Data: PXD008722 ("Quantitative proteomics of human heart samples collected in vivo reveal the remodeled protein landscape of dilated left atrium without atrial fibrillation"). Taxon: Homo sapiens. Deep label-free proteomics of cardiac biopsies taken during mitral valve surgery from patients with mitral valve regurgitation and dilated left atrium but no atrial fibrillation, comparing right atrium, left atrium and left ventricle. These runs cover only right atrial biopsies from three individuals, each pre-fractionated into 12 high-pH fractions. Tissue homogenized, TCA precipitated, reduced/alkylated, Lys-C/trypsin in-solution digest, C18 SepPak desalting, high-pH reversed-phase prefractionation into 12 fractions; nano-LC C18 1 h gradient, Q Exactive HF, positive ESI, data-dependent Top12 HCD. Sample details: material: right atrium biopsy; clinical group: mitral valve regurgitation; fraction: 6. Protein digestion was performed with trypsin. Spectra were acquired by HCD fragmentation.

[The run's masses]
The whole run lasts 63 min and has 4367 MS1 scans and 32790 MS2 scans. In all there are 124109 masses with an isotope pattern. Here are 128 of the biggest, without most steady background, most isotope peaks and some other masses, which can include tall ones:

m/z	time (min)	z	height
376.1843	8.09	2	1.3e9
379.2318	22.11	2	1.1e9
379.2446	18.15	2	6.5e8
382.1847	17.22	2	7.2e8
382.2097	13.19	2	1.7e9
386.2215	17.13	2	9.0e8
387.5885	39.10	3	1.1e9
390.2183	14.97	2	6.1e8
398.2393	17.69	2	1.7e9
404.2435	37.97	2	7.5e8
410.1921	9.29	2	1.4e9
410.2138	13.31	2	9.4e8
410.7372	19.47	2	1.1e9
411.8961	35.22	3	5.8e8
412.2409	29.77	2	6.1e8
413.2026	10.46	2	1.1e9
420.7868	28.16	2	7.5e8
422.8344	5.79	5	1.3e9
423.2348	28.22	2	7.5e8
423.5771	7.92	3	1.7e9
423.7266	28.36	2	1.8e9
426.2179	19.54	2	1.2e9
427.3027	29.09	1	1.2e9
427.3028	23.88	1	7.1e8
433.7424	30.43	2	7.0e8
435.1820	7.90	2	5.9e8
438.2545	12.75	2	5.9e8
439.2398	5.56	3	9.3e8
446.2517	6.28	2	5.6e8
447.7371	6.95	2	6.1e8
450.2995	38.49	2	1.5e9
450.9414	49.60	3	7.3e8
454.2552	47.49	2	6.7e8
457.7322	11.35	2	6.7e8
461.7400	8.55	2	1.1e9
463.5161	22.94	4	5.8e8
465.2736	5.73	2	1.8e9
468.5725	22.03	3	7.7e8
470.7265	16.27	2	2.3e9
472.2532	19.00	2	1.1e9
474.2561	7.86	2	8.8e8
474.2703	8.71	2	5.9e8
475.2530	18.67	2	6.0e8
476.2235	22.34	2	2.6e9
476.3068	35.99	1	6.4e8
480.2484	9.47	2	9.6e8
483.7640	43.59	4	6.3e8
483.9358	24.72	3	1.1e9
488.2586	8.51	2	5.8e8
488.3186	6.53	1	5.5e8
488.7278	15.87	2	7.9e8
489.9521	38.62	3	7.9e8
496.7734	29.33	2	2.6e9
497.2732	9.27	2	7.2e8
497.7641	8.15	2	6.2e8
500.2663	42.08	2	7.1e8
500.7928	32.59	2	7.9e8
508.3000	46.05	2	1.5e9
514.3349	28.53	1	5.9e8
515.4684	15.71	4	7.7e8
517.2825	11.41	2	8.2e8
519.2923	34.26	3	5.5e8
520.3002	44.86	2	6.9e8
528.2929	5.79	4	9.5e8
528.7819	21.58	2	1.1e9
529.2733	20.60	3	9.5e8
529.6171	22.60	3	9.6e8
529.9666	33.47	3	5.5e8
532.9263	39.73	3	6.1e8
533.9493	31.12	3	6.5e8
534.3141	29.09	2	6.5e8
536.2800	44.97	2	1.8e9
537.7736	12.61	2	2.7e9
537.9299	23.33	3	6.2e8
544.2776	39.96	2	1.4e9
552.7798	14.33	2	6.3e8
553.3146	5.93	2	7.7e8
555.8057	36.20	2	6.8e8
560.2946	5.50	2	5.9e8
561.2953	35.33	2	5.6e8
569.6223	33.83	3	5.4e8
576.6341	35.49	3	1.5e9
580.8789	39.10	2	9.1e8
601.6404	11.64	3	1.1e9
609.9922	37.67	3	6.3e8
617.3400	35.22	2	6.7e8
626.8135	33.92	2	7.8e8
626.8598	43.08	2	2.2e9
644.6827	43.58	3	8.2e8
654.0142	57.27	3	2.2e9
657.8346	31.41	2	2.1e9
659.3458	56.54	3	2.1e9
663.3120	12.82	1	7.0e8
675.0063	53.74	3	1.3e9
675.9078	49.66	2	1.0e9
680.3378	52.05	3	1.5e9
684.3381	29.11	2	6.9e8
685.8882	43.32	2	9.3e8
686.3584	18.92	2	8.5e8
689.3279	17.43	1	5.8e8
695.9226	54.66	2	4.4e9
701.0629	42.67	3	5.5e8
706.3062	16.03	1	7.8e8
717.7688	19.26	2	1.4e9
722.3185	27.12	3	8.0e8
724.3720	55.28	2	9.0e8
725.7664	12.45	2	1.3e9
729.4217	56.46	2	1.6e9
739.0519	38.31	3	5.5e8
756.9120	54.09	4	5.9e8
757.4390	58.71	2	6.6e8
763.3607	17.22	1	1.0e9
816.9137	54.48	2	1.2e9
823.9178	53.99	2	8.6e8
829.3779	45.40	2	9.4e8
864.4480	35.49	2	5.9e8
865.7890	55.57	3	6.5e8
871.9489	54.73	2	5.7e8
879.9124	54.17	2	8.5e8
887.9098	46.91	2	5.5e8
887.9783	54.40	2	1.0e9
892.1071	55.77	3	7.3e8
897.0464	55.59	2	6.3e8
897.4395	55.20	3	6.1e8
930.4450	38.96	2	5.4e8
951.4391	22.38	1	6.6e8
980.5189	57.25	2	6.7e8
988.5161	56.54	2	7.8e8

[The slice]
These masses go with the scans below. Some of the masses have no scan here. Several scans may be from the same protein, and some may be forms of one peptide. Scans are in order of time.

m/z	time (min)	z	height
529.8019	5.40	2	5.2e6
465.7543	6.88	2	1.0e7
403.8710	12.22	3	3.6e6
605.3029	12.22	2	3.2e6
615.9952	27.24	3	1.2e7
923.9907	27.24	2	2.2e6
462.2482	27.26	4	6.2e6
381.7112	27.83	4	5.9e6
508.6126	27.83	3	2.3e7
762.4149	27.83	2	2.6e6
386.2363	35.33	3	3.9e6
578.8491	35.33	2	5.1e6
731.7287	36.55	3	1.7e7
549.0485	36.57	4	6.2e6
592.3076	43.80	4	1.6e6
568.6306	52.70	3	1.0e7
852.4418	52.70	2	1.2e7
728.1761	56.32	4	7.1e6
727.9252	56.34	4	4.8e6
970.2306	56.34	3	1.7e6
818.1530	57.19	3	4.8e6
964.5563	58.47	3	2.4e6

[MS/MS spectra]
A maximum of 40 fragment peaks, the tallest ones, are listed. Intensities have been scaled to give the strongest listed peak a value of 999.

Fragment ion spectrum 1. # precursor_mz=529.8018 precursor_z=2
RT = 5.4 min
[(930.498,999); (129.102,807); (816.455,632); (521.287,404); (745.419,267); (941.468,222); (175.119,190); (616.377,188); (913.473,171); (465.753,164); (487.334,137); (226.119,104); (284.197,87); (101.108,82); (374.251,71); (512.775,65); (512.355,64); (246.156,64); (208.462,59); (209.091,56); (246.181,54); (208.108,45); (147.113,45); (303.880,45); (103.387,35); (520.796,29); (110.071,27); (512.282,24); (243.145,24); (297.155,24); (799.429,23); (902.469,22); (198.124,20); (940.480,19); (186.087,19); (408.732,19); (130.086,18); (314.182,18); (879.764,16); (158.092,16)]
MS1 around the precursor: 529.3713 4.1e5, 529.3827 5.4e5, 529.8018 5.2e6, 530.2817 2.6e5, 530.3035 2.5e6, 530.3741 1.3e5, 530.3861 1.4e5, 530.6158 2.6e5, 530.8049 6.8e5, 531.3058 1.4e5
Candidates:
#1 KNAEELKAR: high, 99%
From: Apolipoprotein A-IV (APOA4, P06727)
Annotation: y8+ = 930.50, y7+ = 816.46, precursor-NH3++ = 521.29, y6+ = 745.42, y1+ = 175.12, y5+ = 616.38, y8-NH3+ = 913.47, y8++ = 465.75, y4+ = 487.33, b2-NH3+ = 226.12, a1+ = 101.11, y3+ = 374.25, y2+ = 246.16, precursor-H2O++ = 520.80, b2+ = 243.15, b3-NH3+ = 297.16, y7-NH3+ = 799.43, int. NA = 186.09, y7++ = 408.73, b3+ = 314.18, y1-NH3+ = 158.09

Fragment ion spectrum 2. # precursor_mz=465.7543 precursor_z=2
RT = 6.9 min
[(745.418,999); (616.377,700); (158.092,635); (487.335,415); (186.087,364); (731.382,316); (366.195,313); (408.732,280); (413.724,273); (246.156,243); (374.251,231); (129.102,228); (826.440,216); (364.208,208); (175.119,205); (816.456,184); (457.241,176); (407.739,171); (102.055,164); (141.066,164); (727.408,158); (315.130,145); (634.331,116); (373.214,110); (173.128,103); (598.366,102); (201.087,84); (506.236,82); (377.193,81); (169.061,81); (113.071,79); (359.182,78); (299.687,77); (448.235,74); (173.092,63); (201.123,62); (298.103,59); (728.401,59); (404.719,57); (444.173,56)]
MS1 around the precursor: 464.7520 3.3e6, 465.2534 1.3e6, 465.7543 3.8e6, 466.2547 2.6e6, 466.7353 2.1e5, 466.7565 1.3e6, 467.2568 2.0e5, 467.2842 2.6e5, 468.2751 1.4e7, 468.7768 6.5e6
Relative to scan 1, this peptide measures about 128.09 Da lighter. Recurring here: scan 1's y1+, y2+, y3+, y4+, y5+, y6+, y7+ and y7++. Shifted by that mass: that scan's b3+ to 186.09 (b2+ here).
Candidates:
#1 NAEELKAR: high, 99%
From: Apolipoprotein A-IV (APOA4, P06727)
Annotation: y6+ = 745.42, y5+ = 616.38, a2+ = 158.09, y4+ = 487.34, b2+ = 186.09, y7++ = 408.73, y2+ = 246.16, y3+ = 374.25, y6-H2O++ = 364.21, y1+ = 175.12, y7+ = 816.46, precursor-NH3++ = 457.24, imm. E = 102.06, y6-H2O+ = 727.41, b3+ = 315.13, y6++ = 373.21, y5-H2O+ = 598.37, int. AE = 201.09, b2-NH3+ = 169.06, y5-H2O++ = 299.69, int. AE-CO = 173.09, b3-NH3+ = 298.10, b4+ = 444.17

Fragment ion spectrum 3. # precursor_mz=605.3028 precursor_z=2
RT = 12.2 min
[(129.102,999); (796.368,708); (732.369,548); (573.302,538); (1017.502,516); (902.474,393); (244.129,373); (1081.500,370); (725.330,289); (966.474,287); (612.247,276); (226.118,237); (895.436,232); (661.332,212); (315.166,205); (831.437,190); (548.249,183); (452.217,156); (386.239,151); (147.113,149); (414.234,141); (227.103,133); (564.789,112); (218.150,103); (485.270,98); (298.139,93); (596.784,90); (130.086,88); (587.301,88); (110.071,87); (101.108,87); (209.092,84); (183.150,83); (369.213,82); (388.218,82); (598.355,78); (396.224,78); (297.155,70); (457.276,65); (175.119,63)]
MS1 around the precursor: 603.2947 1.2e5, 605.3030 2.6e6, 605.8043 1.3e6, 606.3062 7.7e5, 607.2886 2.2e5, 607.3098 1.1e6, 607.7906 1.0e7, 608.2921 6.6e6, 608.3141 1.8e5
Candidates:
#1 KDAVALC[Carbamidomethyl]SM[Oxidation]AK: high, 99%
From: Isobutyryl-CoA dehydrogenase, mitochondrial (ACAD8, Q9UKU7)
Annotation: y1-H2O+ = 129.10, y7+ = 796.37, y7-CH4SO+ = 732.37, precursor-CH4SO++ = 573.30, y10-CH4SO+ = 1017.50, y9-CH4SO+ = 902.47, b2+ = 244.13, y10+ = 1081.50, y6+ = 725.33, y9+ = 966.47, y5+ = 612.25, b2-H2O+ = 226.12, y8+ = 895.44, y6-CH4SO+ = 661.33, b3+ = 315.17, y8-CH4SO+ = 831.44, y5-CH4SO+ = 548.25, y4+ = 452.22, a4+ = 386.24, y1+ = 147.11, b4+ = 414.23, b2-NH3+ = 227.10, y2+ = 218.15, b5+ = 485.27, b3-NH3+ = 298.14, precursor-NH3++ = 596.78, y1-NH3+ = 130.09, a1+ = 101.11, y4-CH4SO+ = 388.22, b6+ = 598.36, b4-H2O+ = 396.22, b3-H2O+ = 297.16, a5+ = 457.28

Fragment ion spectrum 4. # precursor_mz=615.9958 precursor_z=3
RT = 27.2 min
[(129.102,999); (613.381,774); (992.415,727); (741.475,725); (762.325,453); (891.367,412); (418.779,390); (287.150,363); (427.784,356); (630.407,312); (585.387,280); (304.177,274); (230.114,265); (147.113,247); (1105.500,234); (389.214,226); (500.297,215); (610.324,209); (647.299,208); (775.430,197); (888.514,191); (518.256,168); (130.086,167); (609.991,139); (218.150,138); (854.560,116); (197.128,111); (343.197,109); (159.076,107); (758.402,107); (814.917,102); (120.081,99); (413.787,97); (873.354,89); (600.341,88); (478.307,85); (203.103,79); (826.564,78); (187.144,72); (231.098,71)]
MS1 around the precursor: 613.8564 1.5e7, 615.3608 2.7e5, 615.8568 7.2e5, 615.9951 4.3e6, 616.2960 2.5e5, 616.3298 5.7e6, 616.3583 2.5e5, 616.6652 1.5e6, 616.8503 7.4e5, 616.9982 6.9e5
Candidates:
#1 FRPVLKLTEDEEGNAK: high, 99%
From: Pyruvate dehydrogenase protein X component, mitochondrial (PDHX, O00330)
Annotation: y1-H2O+ = 129.10, b5+ = 613.38, y9+ = 992.42, b6+ = 741.48, y7+ = 762.33, y8+ = 891.37, b7-H2O++ = 418.78, b2-NH3+ = 287.15, b7++ = 427.78, a5+ = 585.39, b2+ = 304.18, y1+ = 147.11, y10+ = 1105.50, y4+ = 389.21, b4+ = 500.30, precursor-NH3+++ = 610.32, y6+ = 647.30, y5+ = 518.26, y1-NH3+ = 130.09, precursor-H2O+++ = 609.99, y2+ = 218.15, b7+ = 854.56, int. PV = 197.13, b14++ = 814.92, imm. F = 120.08, y8-H2O+ = 873.35, b10++ = 600.34, b8++ = 478.31, int. TE-CO = 203.10, a7+ = 826.56, int. TE = 231.10

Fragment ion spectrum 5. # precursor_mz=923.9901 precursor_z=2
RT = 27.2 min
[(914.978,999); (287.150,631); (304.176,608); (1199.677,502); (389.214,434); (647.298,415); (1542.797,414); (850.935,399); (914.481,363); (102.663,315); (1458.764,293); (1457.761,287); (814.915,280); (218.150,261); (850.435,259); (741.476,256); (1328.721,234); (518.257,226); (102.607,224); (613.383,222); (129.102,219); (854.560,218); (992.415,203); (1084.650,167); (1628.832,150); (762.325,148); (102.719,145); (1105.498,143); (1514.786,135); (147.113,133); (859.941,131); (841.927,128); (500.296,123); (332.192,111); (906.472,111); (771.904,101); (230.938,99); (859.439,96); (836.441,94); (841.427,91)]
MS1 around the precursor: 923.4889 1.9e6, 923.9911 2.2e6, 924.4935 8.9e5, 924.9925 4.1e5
Candidates:
#1 FRPVLKLTEDEEGNAK via the M+1 peak: high, 99%
From: Pyruvate dehydrogenase protein X component, mitochondrial (PDHX, O00330)
Annotation: precursor-NH3++ = 914.98, b2-NH3+ = 287.15, b2+ = 304.18, b10+ = 1199.68, y4+ = 389.21, y6+ = 647.30, y14+ = 1542.80, b15++ isotope = 850.94, precursor-H2O++ = 914.48, b12+ isotope = 1458.76, b12+ = 1457.76, b14++ = 814.92, y2+ = 218.15, b15++ = 850.44, b6+ = 741.48, b11+ = 1328.72, y5+ = 518.26, b5+ = 613.38, y1-H2O+ = 129.10, b7+ = 854.56, y9+ = 992.42, b9+ = 1084.65, b14+ = 1628.83, y7+ = 762.33, y10+ = 1105.50, b13+ = 1514.79, y1+ = 147.11, b15-NH3++ = 841.93, b4+ = 500.30, y3+ = 332.19, y14++ = 771.90, b15-H2O++ = 841.43

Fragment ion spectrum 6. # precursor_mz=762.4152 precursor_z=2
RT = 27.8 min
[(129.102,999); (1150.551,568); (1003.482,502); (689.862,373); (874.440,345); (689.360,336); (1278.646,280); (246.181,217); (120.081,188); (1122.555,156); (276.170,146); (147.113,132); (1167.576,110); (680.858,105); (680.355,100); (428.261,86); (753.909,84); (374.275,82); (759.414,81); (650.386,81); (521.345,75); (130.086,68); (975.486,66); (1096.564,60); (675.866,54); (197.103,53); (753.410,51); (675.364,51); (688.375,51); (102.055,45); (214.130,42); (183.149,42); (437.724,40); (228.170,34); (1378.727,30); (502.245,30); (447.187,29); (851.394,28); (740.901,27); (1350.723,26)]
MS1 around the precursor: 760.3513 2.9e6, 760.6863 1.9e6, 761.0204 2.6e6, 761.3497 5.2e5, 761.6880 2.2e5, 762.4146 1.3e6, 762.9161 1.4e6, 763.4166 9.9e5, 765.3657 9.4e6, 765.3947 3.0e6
Candidates:
#1 GRLTPYADEFKVK: high, 99%
From: Apolipoprotein A-IV (APOA4, P06727)
Annotation: y1-H2O+ = 129.10, b10+ = 1150.55, b9+ = 1003.48, b12++ isotope = 689.86, b8+ = 874.44, b12++ = 689.36, b11+ = 1278.65, y2+ = 246.18, imm. F = 120.08, a10+ = 1122.56, int. FK = 276.17, y1+ = 147.11, b12-H2O++ isotope = 680.86, b12-H2O++ = 680.36, b4+ = 428.26, precursor-H2O++ isotope = 753.91, y3+ = 374.28, b7+ = 759.41, y5+ = 650.39, y4+ = 521.35, y1-NH3+ = 130.09, a9+ = 975.49, y9+ = 1096.56, b2-NH3+ = 197.10, precursor-H2O++ = 753.41, b6+ = 688.38, imm. E = 102.06, b2+ = 214.13, b8++ = 437.72, y2-H2O+ = 228.17, b9++ = 502.25, int. PYAD = 447.19

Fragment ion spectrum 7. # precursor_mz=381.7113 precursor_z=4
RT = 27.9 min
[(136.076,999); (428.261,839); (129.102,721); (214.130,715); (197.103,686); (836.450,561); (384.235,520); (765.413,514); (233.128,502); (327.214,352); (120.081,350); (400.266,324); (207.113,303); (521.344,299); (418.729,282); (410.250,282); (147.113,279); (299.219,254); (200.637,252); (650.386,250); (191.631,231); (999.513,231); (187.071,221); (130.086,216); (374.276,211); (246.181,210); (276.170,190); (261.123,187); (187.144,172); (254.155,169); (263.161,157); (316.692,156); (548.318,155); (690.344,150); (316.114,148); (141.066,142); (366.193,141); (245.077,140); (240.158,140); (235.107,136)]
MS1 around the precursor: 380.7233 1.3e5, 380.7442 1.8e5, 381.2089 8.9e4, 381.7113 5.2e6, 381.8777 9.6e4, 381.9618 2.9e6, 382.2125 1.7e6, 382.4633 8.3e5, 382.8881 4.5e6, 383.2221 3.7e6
Same neutral mass as scan 6, in a different charge state and at about the same time. The peaks in common include scan 6's b2+, b4+, y1+, y2+, y3+, y4+ and y5+.
Candidates:
#1 GRLTPYADEFKVK: high, 99%
From: Apolipoprotein A-IV (APOA4, P06727)
Annotation: imm. Y = 136.08, b4+ = 428.26, y1-H2O+ = 129.10, b2+ = 214.13, b2-NH3+ = 197.10, y7+ = 836.45, y6+ = 765.41, int. PY-CO = 233.13, b3+ = 327.21, imm. F = 120.08, a4+ = 400.27, int. YA-CO = 207.11, y4+ = 521.34, y7++ = 418.73, b4-H2O+ = 410.25, y1+ = 147.11, a3+ = 299.22, y5+ = 650.39, y8+ = 999.51, int. AD = 187.07, y1-NH3+ = 130.09, y3+ = 374.28, y2+ = 246.18, int. FK = 276.17, int. PY = 261.12, b5-H2O++ = 254.16, b5++ = 263.16, y5-H2O++ = 316.69, int. ADE = 316.11, y9+++ = 366.19, int. DE = 245.08, int. YA = 235.11

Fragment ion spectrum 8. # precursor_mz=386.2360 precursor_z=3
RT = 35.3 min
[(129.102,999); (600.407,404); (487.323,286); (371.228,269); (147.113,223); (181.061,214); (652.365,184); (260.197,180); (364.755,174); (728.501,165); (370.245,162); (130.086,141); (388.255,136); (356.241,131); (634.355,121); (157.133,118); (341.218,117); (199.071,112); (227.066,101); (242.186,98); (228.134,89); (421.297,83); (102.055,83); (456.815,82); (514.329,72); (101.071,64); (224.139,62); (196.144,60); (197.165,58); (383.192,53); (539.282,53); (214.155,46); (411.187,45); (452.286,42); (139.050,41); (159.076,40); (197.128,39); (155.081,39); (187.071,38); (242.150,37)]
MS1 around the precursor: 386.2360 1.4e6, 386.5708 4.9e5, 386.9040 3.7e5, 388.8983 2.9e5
Candidates:
#1 EDALKLVQLK: high, 99%
From: Pyruvate dehydrogenase protein X component, mitochondrial (PDHX, O00330)
Annotation: y1-H2O+ = 129.10, y5+ = 600.41, y4+ = 487.32, y3-NH3+ = 371.23, y1+ = 147.11, b6-H2O+ = 652.37, y2+ = 260.20, y6++ = 364.76, y6+ = 728.50, y3-H2O+ = 370.25, y1-NH3+ = 130.09, y3+ = 388.26, y6-NH3++ = 356.24, int. LVQ = 341.22, b2-H2O+ = 227.07, y2-H2O+ = 242.19, int. VQ = 228.13, y7++ = 421.30, a1+ = 102.06, y8++ = 456.82, y9++ = 514.33, imm. Q = 101.07, b5-H2O+ = 539.28, int. QL-CO = 214.16, b4-H2O+ = 411.19, int. DA-CO = 159.08, int. DA = 187.07, int. QL = 242.15

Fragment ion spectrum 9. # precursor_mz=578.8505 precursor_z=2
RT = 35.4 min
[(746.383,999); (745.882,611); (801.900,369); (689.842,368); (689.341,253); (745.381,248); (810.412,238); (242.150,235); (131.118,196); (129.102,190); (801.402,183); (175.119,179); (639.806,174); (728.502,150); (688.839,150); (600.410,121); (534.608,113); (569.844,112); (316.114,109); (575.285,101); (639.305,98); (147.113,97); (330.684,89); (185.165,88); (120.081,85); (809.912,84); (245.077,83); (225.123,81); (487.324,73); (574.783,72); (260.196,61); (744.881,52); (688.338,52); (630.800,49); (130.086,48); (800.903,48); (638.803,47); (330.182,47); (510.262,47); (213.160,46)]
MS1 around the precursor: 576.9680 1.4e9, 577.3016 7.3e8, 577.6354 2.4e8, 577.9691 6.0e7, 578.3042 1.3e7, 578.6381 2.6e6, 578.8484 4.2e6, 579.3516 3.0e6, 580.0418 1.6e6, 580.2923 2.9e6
Same neutral mass as scan 8, in a different charge state and at about the same time. The peaks in common include that scan's y1+, y2+, y4+, y5+ and y6+.
Candidates:
#1 EDALKLVQLK: fairly high, 90%
From: Pyruvate dehydrogenase protein X component, mitochondrial (PDHX, O00330)
Annotation: y1-H2O+ = 129.10, y6+ = 728.50, y5+ = 600.41, precursor-H2O++ = 569.84, b3+ = 316.11, y1+ = 147.11, b2+ = 245.08, y4+ = 487.32, y2+ = 260.20, y1-NH3+ = 130.09

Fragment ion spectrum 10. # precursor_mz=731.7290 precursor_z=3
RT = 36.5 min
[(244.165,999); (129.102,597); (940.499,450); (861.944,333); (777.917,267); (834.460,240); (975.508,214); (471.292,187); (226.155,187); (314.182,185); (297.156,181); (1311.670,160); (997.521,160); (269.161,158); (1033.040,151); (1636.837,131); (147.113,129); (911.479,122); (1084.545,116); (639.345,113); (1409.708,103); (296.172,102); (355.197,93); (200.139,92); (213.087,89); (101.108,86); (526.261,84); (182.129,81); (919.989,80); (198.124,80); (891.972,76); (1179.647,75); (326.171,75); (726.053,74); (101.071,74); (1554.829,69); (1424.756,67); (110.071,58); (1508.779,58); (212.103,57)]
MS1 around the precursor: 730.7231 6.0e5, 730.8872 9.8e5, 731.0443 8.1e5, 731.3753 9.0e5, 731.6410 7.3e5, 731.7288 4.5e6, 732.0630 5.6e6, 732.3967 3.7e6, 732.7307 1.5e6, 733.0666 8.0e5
Candidates:
#1 KANPDLPILIREC[Carbamidomethyl]SDVQPK: high, 99%
From: NADH dehydrogenase [ubiquinone] 1 alpha subcomplex subunit 2 (NDUFA2, O43678)
Annotation: y2+ = 244.17, y1-H2O+ = 129.10, y16++ = 940.50, b15++ = 861.94, y13++ = 777.92, y14++ = 834.46, b17++ = 975.51, y4+ = 471.29, y2-H2O+ = 226.16, b3+ = 314.18, b3-NH3+ = 297.16, y17++ = 997.52, y18++ = 1033.04, y1+ = 147.11, b16++ = 911.48, b6+ = 639.35, b3-H2O+ = 296.17, y3-NH3+ = 355.20, b2+ = 200.14, int. PD = 213.09, a1+ = 101.11, b5+ = 526.26, b2-H2O+ = 182.13, y15++ = 891.97, int. PDL = 326.17, precursor-NH3+++ = 726.05, imm. Q = 101.07, y13+ = 1554.83, int. NP = 212.10

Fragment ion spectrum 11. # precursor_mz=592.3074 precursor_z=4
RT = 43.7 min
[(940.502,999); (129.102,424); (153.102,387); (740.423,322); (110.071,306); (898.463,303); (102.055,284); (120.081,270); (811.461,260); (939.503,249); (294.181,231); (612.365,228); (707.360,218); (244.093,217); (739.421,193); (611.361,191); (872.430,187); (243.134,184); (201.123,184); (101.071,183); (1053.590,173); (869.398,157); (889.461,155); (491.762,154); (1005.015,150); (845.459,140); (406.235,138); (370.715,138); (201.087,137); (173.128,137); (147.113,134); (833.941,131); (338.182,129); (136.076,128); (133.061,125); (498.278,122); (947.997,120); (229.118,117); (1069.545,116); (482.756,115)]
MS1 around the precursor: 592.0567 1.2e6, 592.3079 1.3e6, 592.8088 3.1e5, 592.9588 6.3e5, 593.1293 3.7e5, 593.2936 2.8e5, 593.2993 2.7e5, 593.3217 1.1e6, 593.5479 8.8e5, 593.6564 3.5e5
Candidates:
#1 IDQNVEELKGRLTPYADEFK via the M+1 peak: fairly high, 90%
From: Apolipoprotein A-IV (APOA4, P06727)
Annotation: y1-H2O+ = 129.10, y15++ = 898.46, imm. E = 102.06, imm. F = 120.08, y2+ = 294.18, a2+ = 201.12, imm. Q = 101.07, y7+ = 869.40, y15-H2O++ = 889.46, y17++ = 1005.02, y1+ = 147.11, y14++ = 833.94, imm. Y = 136.08, y16++ = 948.00, b2+ = 229.12, b9+ = 1069.55

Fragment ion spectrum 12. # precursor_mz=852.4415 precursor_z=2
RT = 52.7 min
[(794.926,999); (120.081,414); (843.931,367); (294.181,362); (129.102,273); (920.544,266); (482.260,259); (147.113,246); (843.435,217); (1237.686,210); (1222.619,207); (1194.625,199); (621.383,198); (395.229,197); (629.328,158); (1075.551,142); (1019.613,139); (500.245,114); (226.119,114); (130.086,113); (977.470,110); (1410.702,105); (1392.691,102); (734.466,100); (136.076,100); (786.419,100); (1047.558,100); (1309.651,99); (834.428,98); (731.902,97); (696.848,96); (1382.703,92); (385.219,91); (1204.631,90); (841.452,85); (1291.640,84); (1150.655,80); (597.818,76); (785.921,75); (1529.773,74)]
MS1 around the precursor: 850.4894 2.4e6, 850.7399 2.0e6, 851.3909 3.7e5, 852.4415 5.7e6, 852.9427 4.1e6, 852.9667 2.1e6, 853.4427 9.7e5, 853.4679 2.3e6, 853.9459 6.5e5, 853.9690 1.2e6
Candidates:
#1 DLRDKVNSFFSTFK: high, 99%
From: Apolipoprotein A-IV (APOA4, P06727)
Annotation: y13++ = 794.93, imm. F = 120.08, precursor-NH3++ = 843.93, y2+ = 294.18, y1-H2O+ = 129.10, y4+ = 482.26, y1+ = 147.11, precursor-H2O++ = 843.44, b10+ = 1222.62, a10+ = 1194.63, y3+ = 395.23, y5+ = 629.33, b9+ = 1075.55, b4+ = 500.25, y1-NH3+ = 130.09, y8+ = 977.47, b12+ = 1410.70, b12-H2O+ = 1392.69, y13-NH3++ = 786.42, a9+ = 1047.56, b11+ = 1309.65, b12-H2O++ = 696.85, a12+ = 1382.70, b3+ = 385.22, y10+ = 1204.63, b7+ = 841.45, b11-H2O+ = 1291.64, y13-H2O++ = 785.92

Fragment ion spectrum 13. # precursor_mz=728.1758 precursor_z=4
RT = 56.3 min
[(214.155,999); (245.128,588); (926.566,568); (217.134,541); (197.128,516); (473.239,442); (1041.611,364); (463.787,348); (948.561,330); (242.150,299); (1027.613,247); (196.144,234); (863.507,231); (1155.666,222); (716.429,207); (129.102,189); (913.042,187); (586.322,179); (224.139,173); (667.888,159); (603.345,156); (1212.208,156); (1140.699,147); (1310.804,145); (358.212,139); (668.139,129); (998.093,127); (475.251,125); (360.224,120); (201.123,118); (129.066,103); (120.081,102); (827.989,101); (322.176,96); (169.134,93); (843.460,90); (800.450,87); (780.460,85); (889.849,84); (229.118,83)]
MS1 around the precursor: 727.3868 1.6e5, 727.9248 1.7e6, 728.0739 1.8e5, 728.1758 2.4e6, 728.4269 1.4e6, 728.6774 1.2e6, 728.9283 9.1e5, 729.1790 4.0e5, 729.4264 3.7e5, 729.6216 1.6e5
Candidates:
#1 QLPFIDISVAVATDKGLLTPIIKDAAAK via the M+1 peak: high, 99%
From: Pyruvate dehydrogenase protein X component, mitochondrial (PDHX, O00330)
Annotation: a2+ = 214.16, int. PF = 245.13, y9+ = 926.57, int. PF-CO = 217.13, int. PFID = 473.24, y21++ = 1041.61, y9++ = 463.79, y19++ = 948.56, b2+ = 242.15, y10+ = 1027.61, y17++ = 863.51, y23++ = 1155.67, y7+ = 716.43, y1-H2O+ = 129.10, y18++ = 913.04, y6-NH3+ = 586.32, b2-H2O+ = 224.14, y6+ = 603.35, y24++ = 1212.21, y11+ = 1140.70, y13+ = 1310.80, int. LPF = 358.21, y20++ = 998.09, y5+ = 475.25, y4+ = 360.22, y2-NH3+ = 201.12, imm. F = 120.08, y16++ = 827.99, b3-NH3+ = 322.18, y26+++ = 889.85, int. ID = 229.12

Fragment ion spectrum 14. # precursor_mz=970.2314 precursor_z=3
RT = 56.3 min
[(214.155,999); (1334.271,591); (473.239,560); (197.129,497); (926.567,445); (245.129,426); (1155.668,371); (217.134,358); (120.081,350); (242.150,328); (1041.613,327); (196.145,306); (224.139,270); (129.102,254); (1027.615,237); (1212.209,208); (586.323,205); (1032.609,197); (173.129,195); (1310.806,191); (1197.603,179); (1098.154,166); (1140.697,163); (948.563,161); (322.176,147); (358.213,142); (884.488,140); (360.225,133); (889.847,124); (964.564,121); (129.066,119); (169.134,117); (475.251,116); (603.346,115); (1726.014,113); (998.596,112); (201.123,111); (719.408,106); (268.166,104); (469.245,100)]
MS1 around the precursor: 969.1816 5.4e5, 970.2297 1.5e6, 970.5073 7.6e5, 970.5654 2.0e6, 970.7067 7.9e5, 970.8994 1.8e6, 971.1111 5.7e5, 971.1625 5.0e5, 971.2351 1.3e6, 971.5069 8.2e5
Candidates:
#1 QLPFIDISVAVATDKGLLTPIIKDAAAK: high, 99%
From: Pyruvate dehydrogenase protein X component, mitochondrial (PDHX, O00330)
Annotation: a2+ = 214.16, y26++ = 1334.27, int. PFID = 473.24, y9+ = 926.57, int. PF = 245.13, y23++ = 1155.67, int. PF-CO = 217.13, imm. F = 120.08, b2+ = 242.15, y21++ = 1041.61, b2-H2O+ = 224.14, y1-H2O+ = 129.10, y10+ = 1027.62, y24++ = 1212.21, y6-NH3+ = 586.32, y21-H2O++ = 1032.61, y13+ = 1310.81, y22++ = 1098.15, y11+ = 1140.70, y19++ = 948.56, b3-NH3+ = 322.18, int. LPF = 358.21, y4+ = 360.23, y26+++ = 889.85, y5+ = 475.25, y6+ = 603.35, y17+ = 1726.01, y2-NH3+ = 201.12, b4-NH3+ = 469.25

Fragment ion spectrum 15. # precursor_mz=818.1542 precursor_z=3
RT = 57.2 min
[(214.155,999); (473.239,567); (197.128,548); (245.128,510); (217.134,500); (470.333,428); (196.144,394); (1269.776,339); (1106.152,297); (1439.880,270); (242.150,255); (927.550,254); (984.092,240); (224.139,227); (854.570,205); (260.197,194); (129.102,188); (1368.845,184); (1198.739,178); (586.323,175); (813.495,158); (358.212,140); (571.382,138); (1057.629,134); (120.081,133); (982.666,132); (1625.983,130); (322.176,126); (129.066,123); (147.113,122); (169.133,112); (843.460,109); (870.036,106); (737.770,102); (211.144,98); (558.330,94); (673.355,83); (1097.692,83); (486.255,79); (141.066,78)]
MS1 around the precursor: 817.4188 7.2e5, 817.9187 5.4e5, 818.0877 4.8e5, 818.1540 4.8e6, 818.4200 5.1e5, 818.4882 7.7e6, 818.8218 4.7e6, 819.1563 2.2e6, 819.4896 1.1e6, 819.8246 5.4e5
Compared with scan 14, the neutral mass is about 456.23 Da lighter. Shared peaks include scan 14's b2+. Shifted by that mass: that scan's y6+ to 147.11 (y1+ here), y9+ to 470.33 (y4+ here), y10+ to 571.38 (y5+ here), y13+ to 854.57 (y8+ here), y17+ to 1269.78 (y12+ here).
Candidates:
#1 QLPFIDISVAVATDKGLLTPIIK: high, 99%
From: Pyruvate dehydrogenase protein X component, mitochondrial (PDHX, O00330)
Annotation: a2+ = 214.16, int. PFID = 473.24, int. PF = 245.13, int. PF-CO = 217.13, y4+ = 470.33, y12+ = 1269.78, y21++ = 1106.15, y14+ = 1439.88, b2+ = 242.15, y18++ = 927.55, y19++ = 984.09, b2-H2O+ = 224.14, y8+ = 854.57, y2+ = 260.20, y1-H2O+ = 129.10, y13+ = 1368.85, y11+ = 1198.74, int. PFIDI = 586.32, y16++ = 813.50, int. LPF = 358.21, y5+ = 571.38, y20++ = 1057.63, imm. F = 120.08, y9+ = 982.67, y16+ = 1625.98, b3-NH3+ = 322.18, y1+ = 147.11, y17++ = 870.04, y21+++ = 737.77, int. LP = 211.14, int. PFIDIS = 673.36, y10+ = 1097.69

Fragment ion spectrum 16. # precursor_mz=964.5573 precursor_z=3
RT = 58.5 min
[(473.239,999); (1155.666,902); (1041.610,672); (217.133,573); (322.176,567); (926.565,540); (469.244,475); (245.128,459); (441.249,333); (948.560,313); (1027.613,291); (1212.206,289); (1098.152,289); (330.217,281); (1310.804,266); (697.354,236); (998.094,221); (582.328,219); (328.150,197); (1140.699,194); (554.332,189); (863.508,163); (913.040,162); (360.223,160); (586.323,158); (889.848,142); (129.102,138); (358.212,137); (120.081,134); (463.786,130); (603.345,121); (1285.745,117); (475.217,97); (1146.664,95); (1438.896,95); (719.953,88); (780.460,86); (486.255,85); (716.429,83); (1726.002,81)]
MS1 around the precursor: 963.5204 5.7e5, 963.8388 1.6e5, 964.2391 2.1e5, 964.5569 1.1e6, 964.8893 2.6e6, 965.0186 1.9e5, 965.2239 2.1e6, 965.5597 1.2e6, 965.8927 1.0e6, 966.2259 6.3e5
Compared with scan 14, the neutral mass is about 17.02 Da lighter. Recurring here: scan 14's y13+, y17+, y19++, y21++, y22++, y23++, y24++ and y26+++.
Candidates:
#1 [Gln->pyro-Glu]-QLPFIDISVAVATDKGLLTPIIKDAAAK: high, 99%
From: Pyruvate dehydrogenase protein X component, mitochondrial (PDHX, O00330)
Annotation: int. PFID = 473.24, y23++ = 1155.67, y21++ = 1041.61, int. PF-CO = 217.13, b3+ = 322.18, y9+ = 926.57, b4+ = 469.24, int. PF = 245.13, a4+ = 441.25, y19++ = 948.56, y10+ = 1027.61, y24++ = 1212.21, y22++ = 1098.15, y13+ = 1310.80, b6+ = 697.35, y20++ = 998.09, b5+ = 582.33, y11+ = 1140.70, a5+ = 554.33, y17++ = 863.51, y18++ = 913.04, y4+ = 360.22, y6-NH3+ = 586.32, y26+++ = 889.85, y1-H2O+ = 129.10, int. LPF = 358.21, imm. F = 120.08, y9++ = 463.79, y6+ = 603.35, y25++ = 1285.75, y23-H2O++ = 1146.66, y14+ = 1438.90, y14++ = 719.95, y7+ = 716.43, y17+ = 1726.00

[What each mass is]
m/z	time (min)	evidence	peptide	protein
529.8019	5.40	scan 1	KNAEELKAR	APOA4
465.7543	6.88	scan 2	NAEELKAR	APOA4
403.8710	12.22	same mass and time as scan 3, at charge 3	KDAVALC[Carbamidomethyl]SM[Oxidation]AK	ACAD8
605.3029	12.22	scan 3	KDAVALC[Carbamidomethyl]SM[Oxidation]AK	ACAD8
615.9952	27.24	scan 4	FRPVLKLTEDEEGNAK	PDHX
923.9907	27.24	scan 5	FRPVLKLTEDEEGNAK via the M+1 peak	PDHX
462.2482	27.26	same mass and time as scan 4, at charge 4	FRPVLKLTEDEEGNAK	PDHX
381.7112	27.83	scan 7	GRLTPYADEFKVK	APOA4
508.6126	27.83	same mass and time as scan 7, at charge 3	GRLTPYADEFKVK	APOA4
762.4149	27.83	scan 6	GRLTPYADEFKVK	APOA4
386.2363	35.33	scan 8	EDALKLVQLK	PDHX
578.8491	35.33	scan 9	EDALKLVQLK	PDHX
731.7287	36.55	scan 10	KANPDLPILIREC[Carbamidomethyl]SDVQPK	NDUFA2
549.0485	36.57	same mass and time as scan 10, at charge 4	KANPDLPILIREC[Carbamidomethyl]SDVQPK	NDUFA2
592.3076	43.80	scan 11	IDQNVEELKGRLTPYADEFK via the M+1 peak	APOA4
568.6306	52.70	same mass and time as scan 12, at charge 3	DLRDKVNSFFSTFK	APOA4
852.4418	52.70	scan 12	DLRDKVNSFFSTFK	APOA4
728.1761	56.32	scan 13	QLPFIDISVAVATDKGLLTPIIKDAAAK via the M+1 peak	PDHX
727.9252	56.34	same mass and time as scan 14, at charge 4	QLPFIDISVAVATDKGLLTPIIKDAAAK	PDHX
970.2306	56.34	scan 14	QLPFIDISVAVATDKGLLTPIIKDAAAK	PDHX
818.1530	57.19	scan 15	QLPFIDISVAVATDKGLLTPIIK	PDHX
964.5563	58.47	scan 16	[Gln->pyro-Glu]-QLPFIDISVAVATDKGLLTPIIKDAAAK	PDHX

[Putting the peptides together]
- Scans 1, 2, 6, 7, 11 and 12: 5 peptides of Apolipoprotein A-IV (APOA4, P06727). These scans cover residues 190-211, 247-255 and 346-359 of its 396 residues.
- Scans 4, 5, 8, 9, 13, 14, 15 and 16: 4 peptides of Pyruvate dehydrogenase protein X component, mitochondrial (PDHX, O00330). These scans cover residues 214-223, 357-384 and 445-460 of its 501 residues.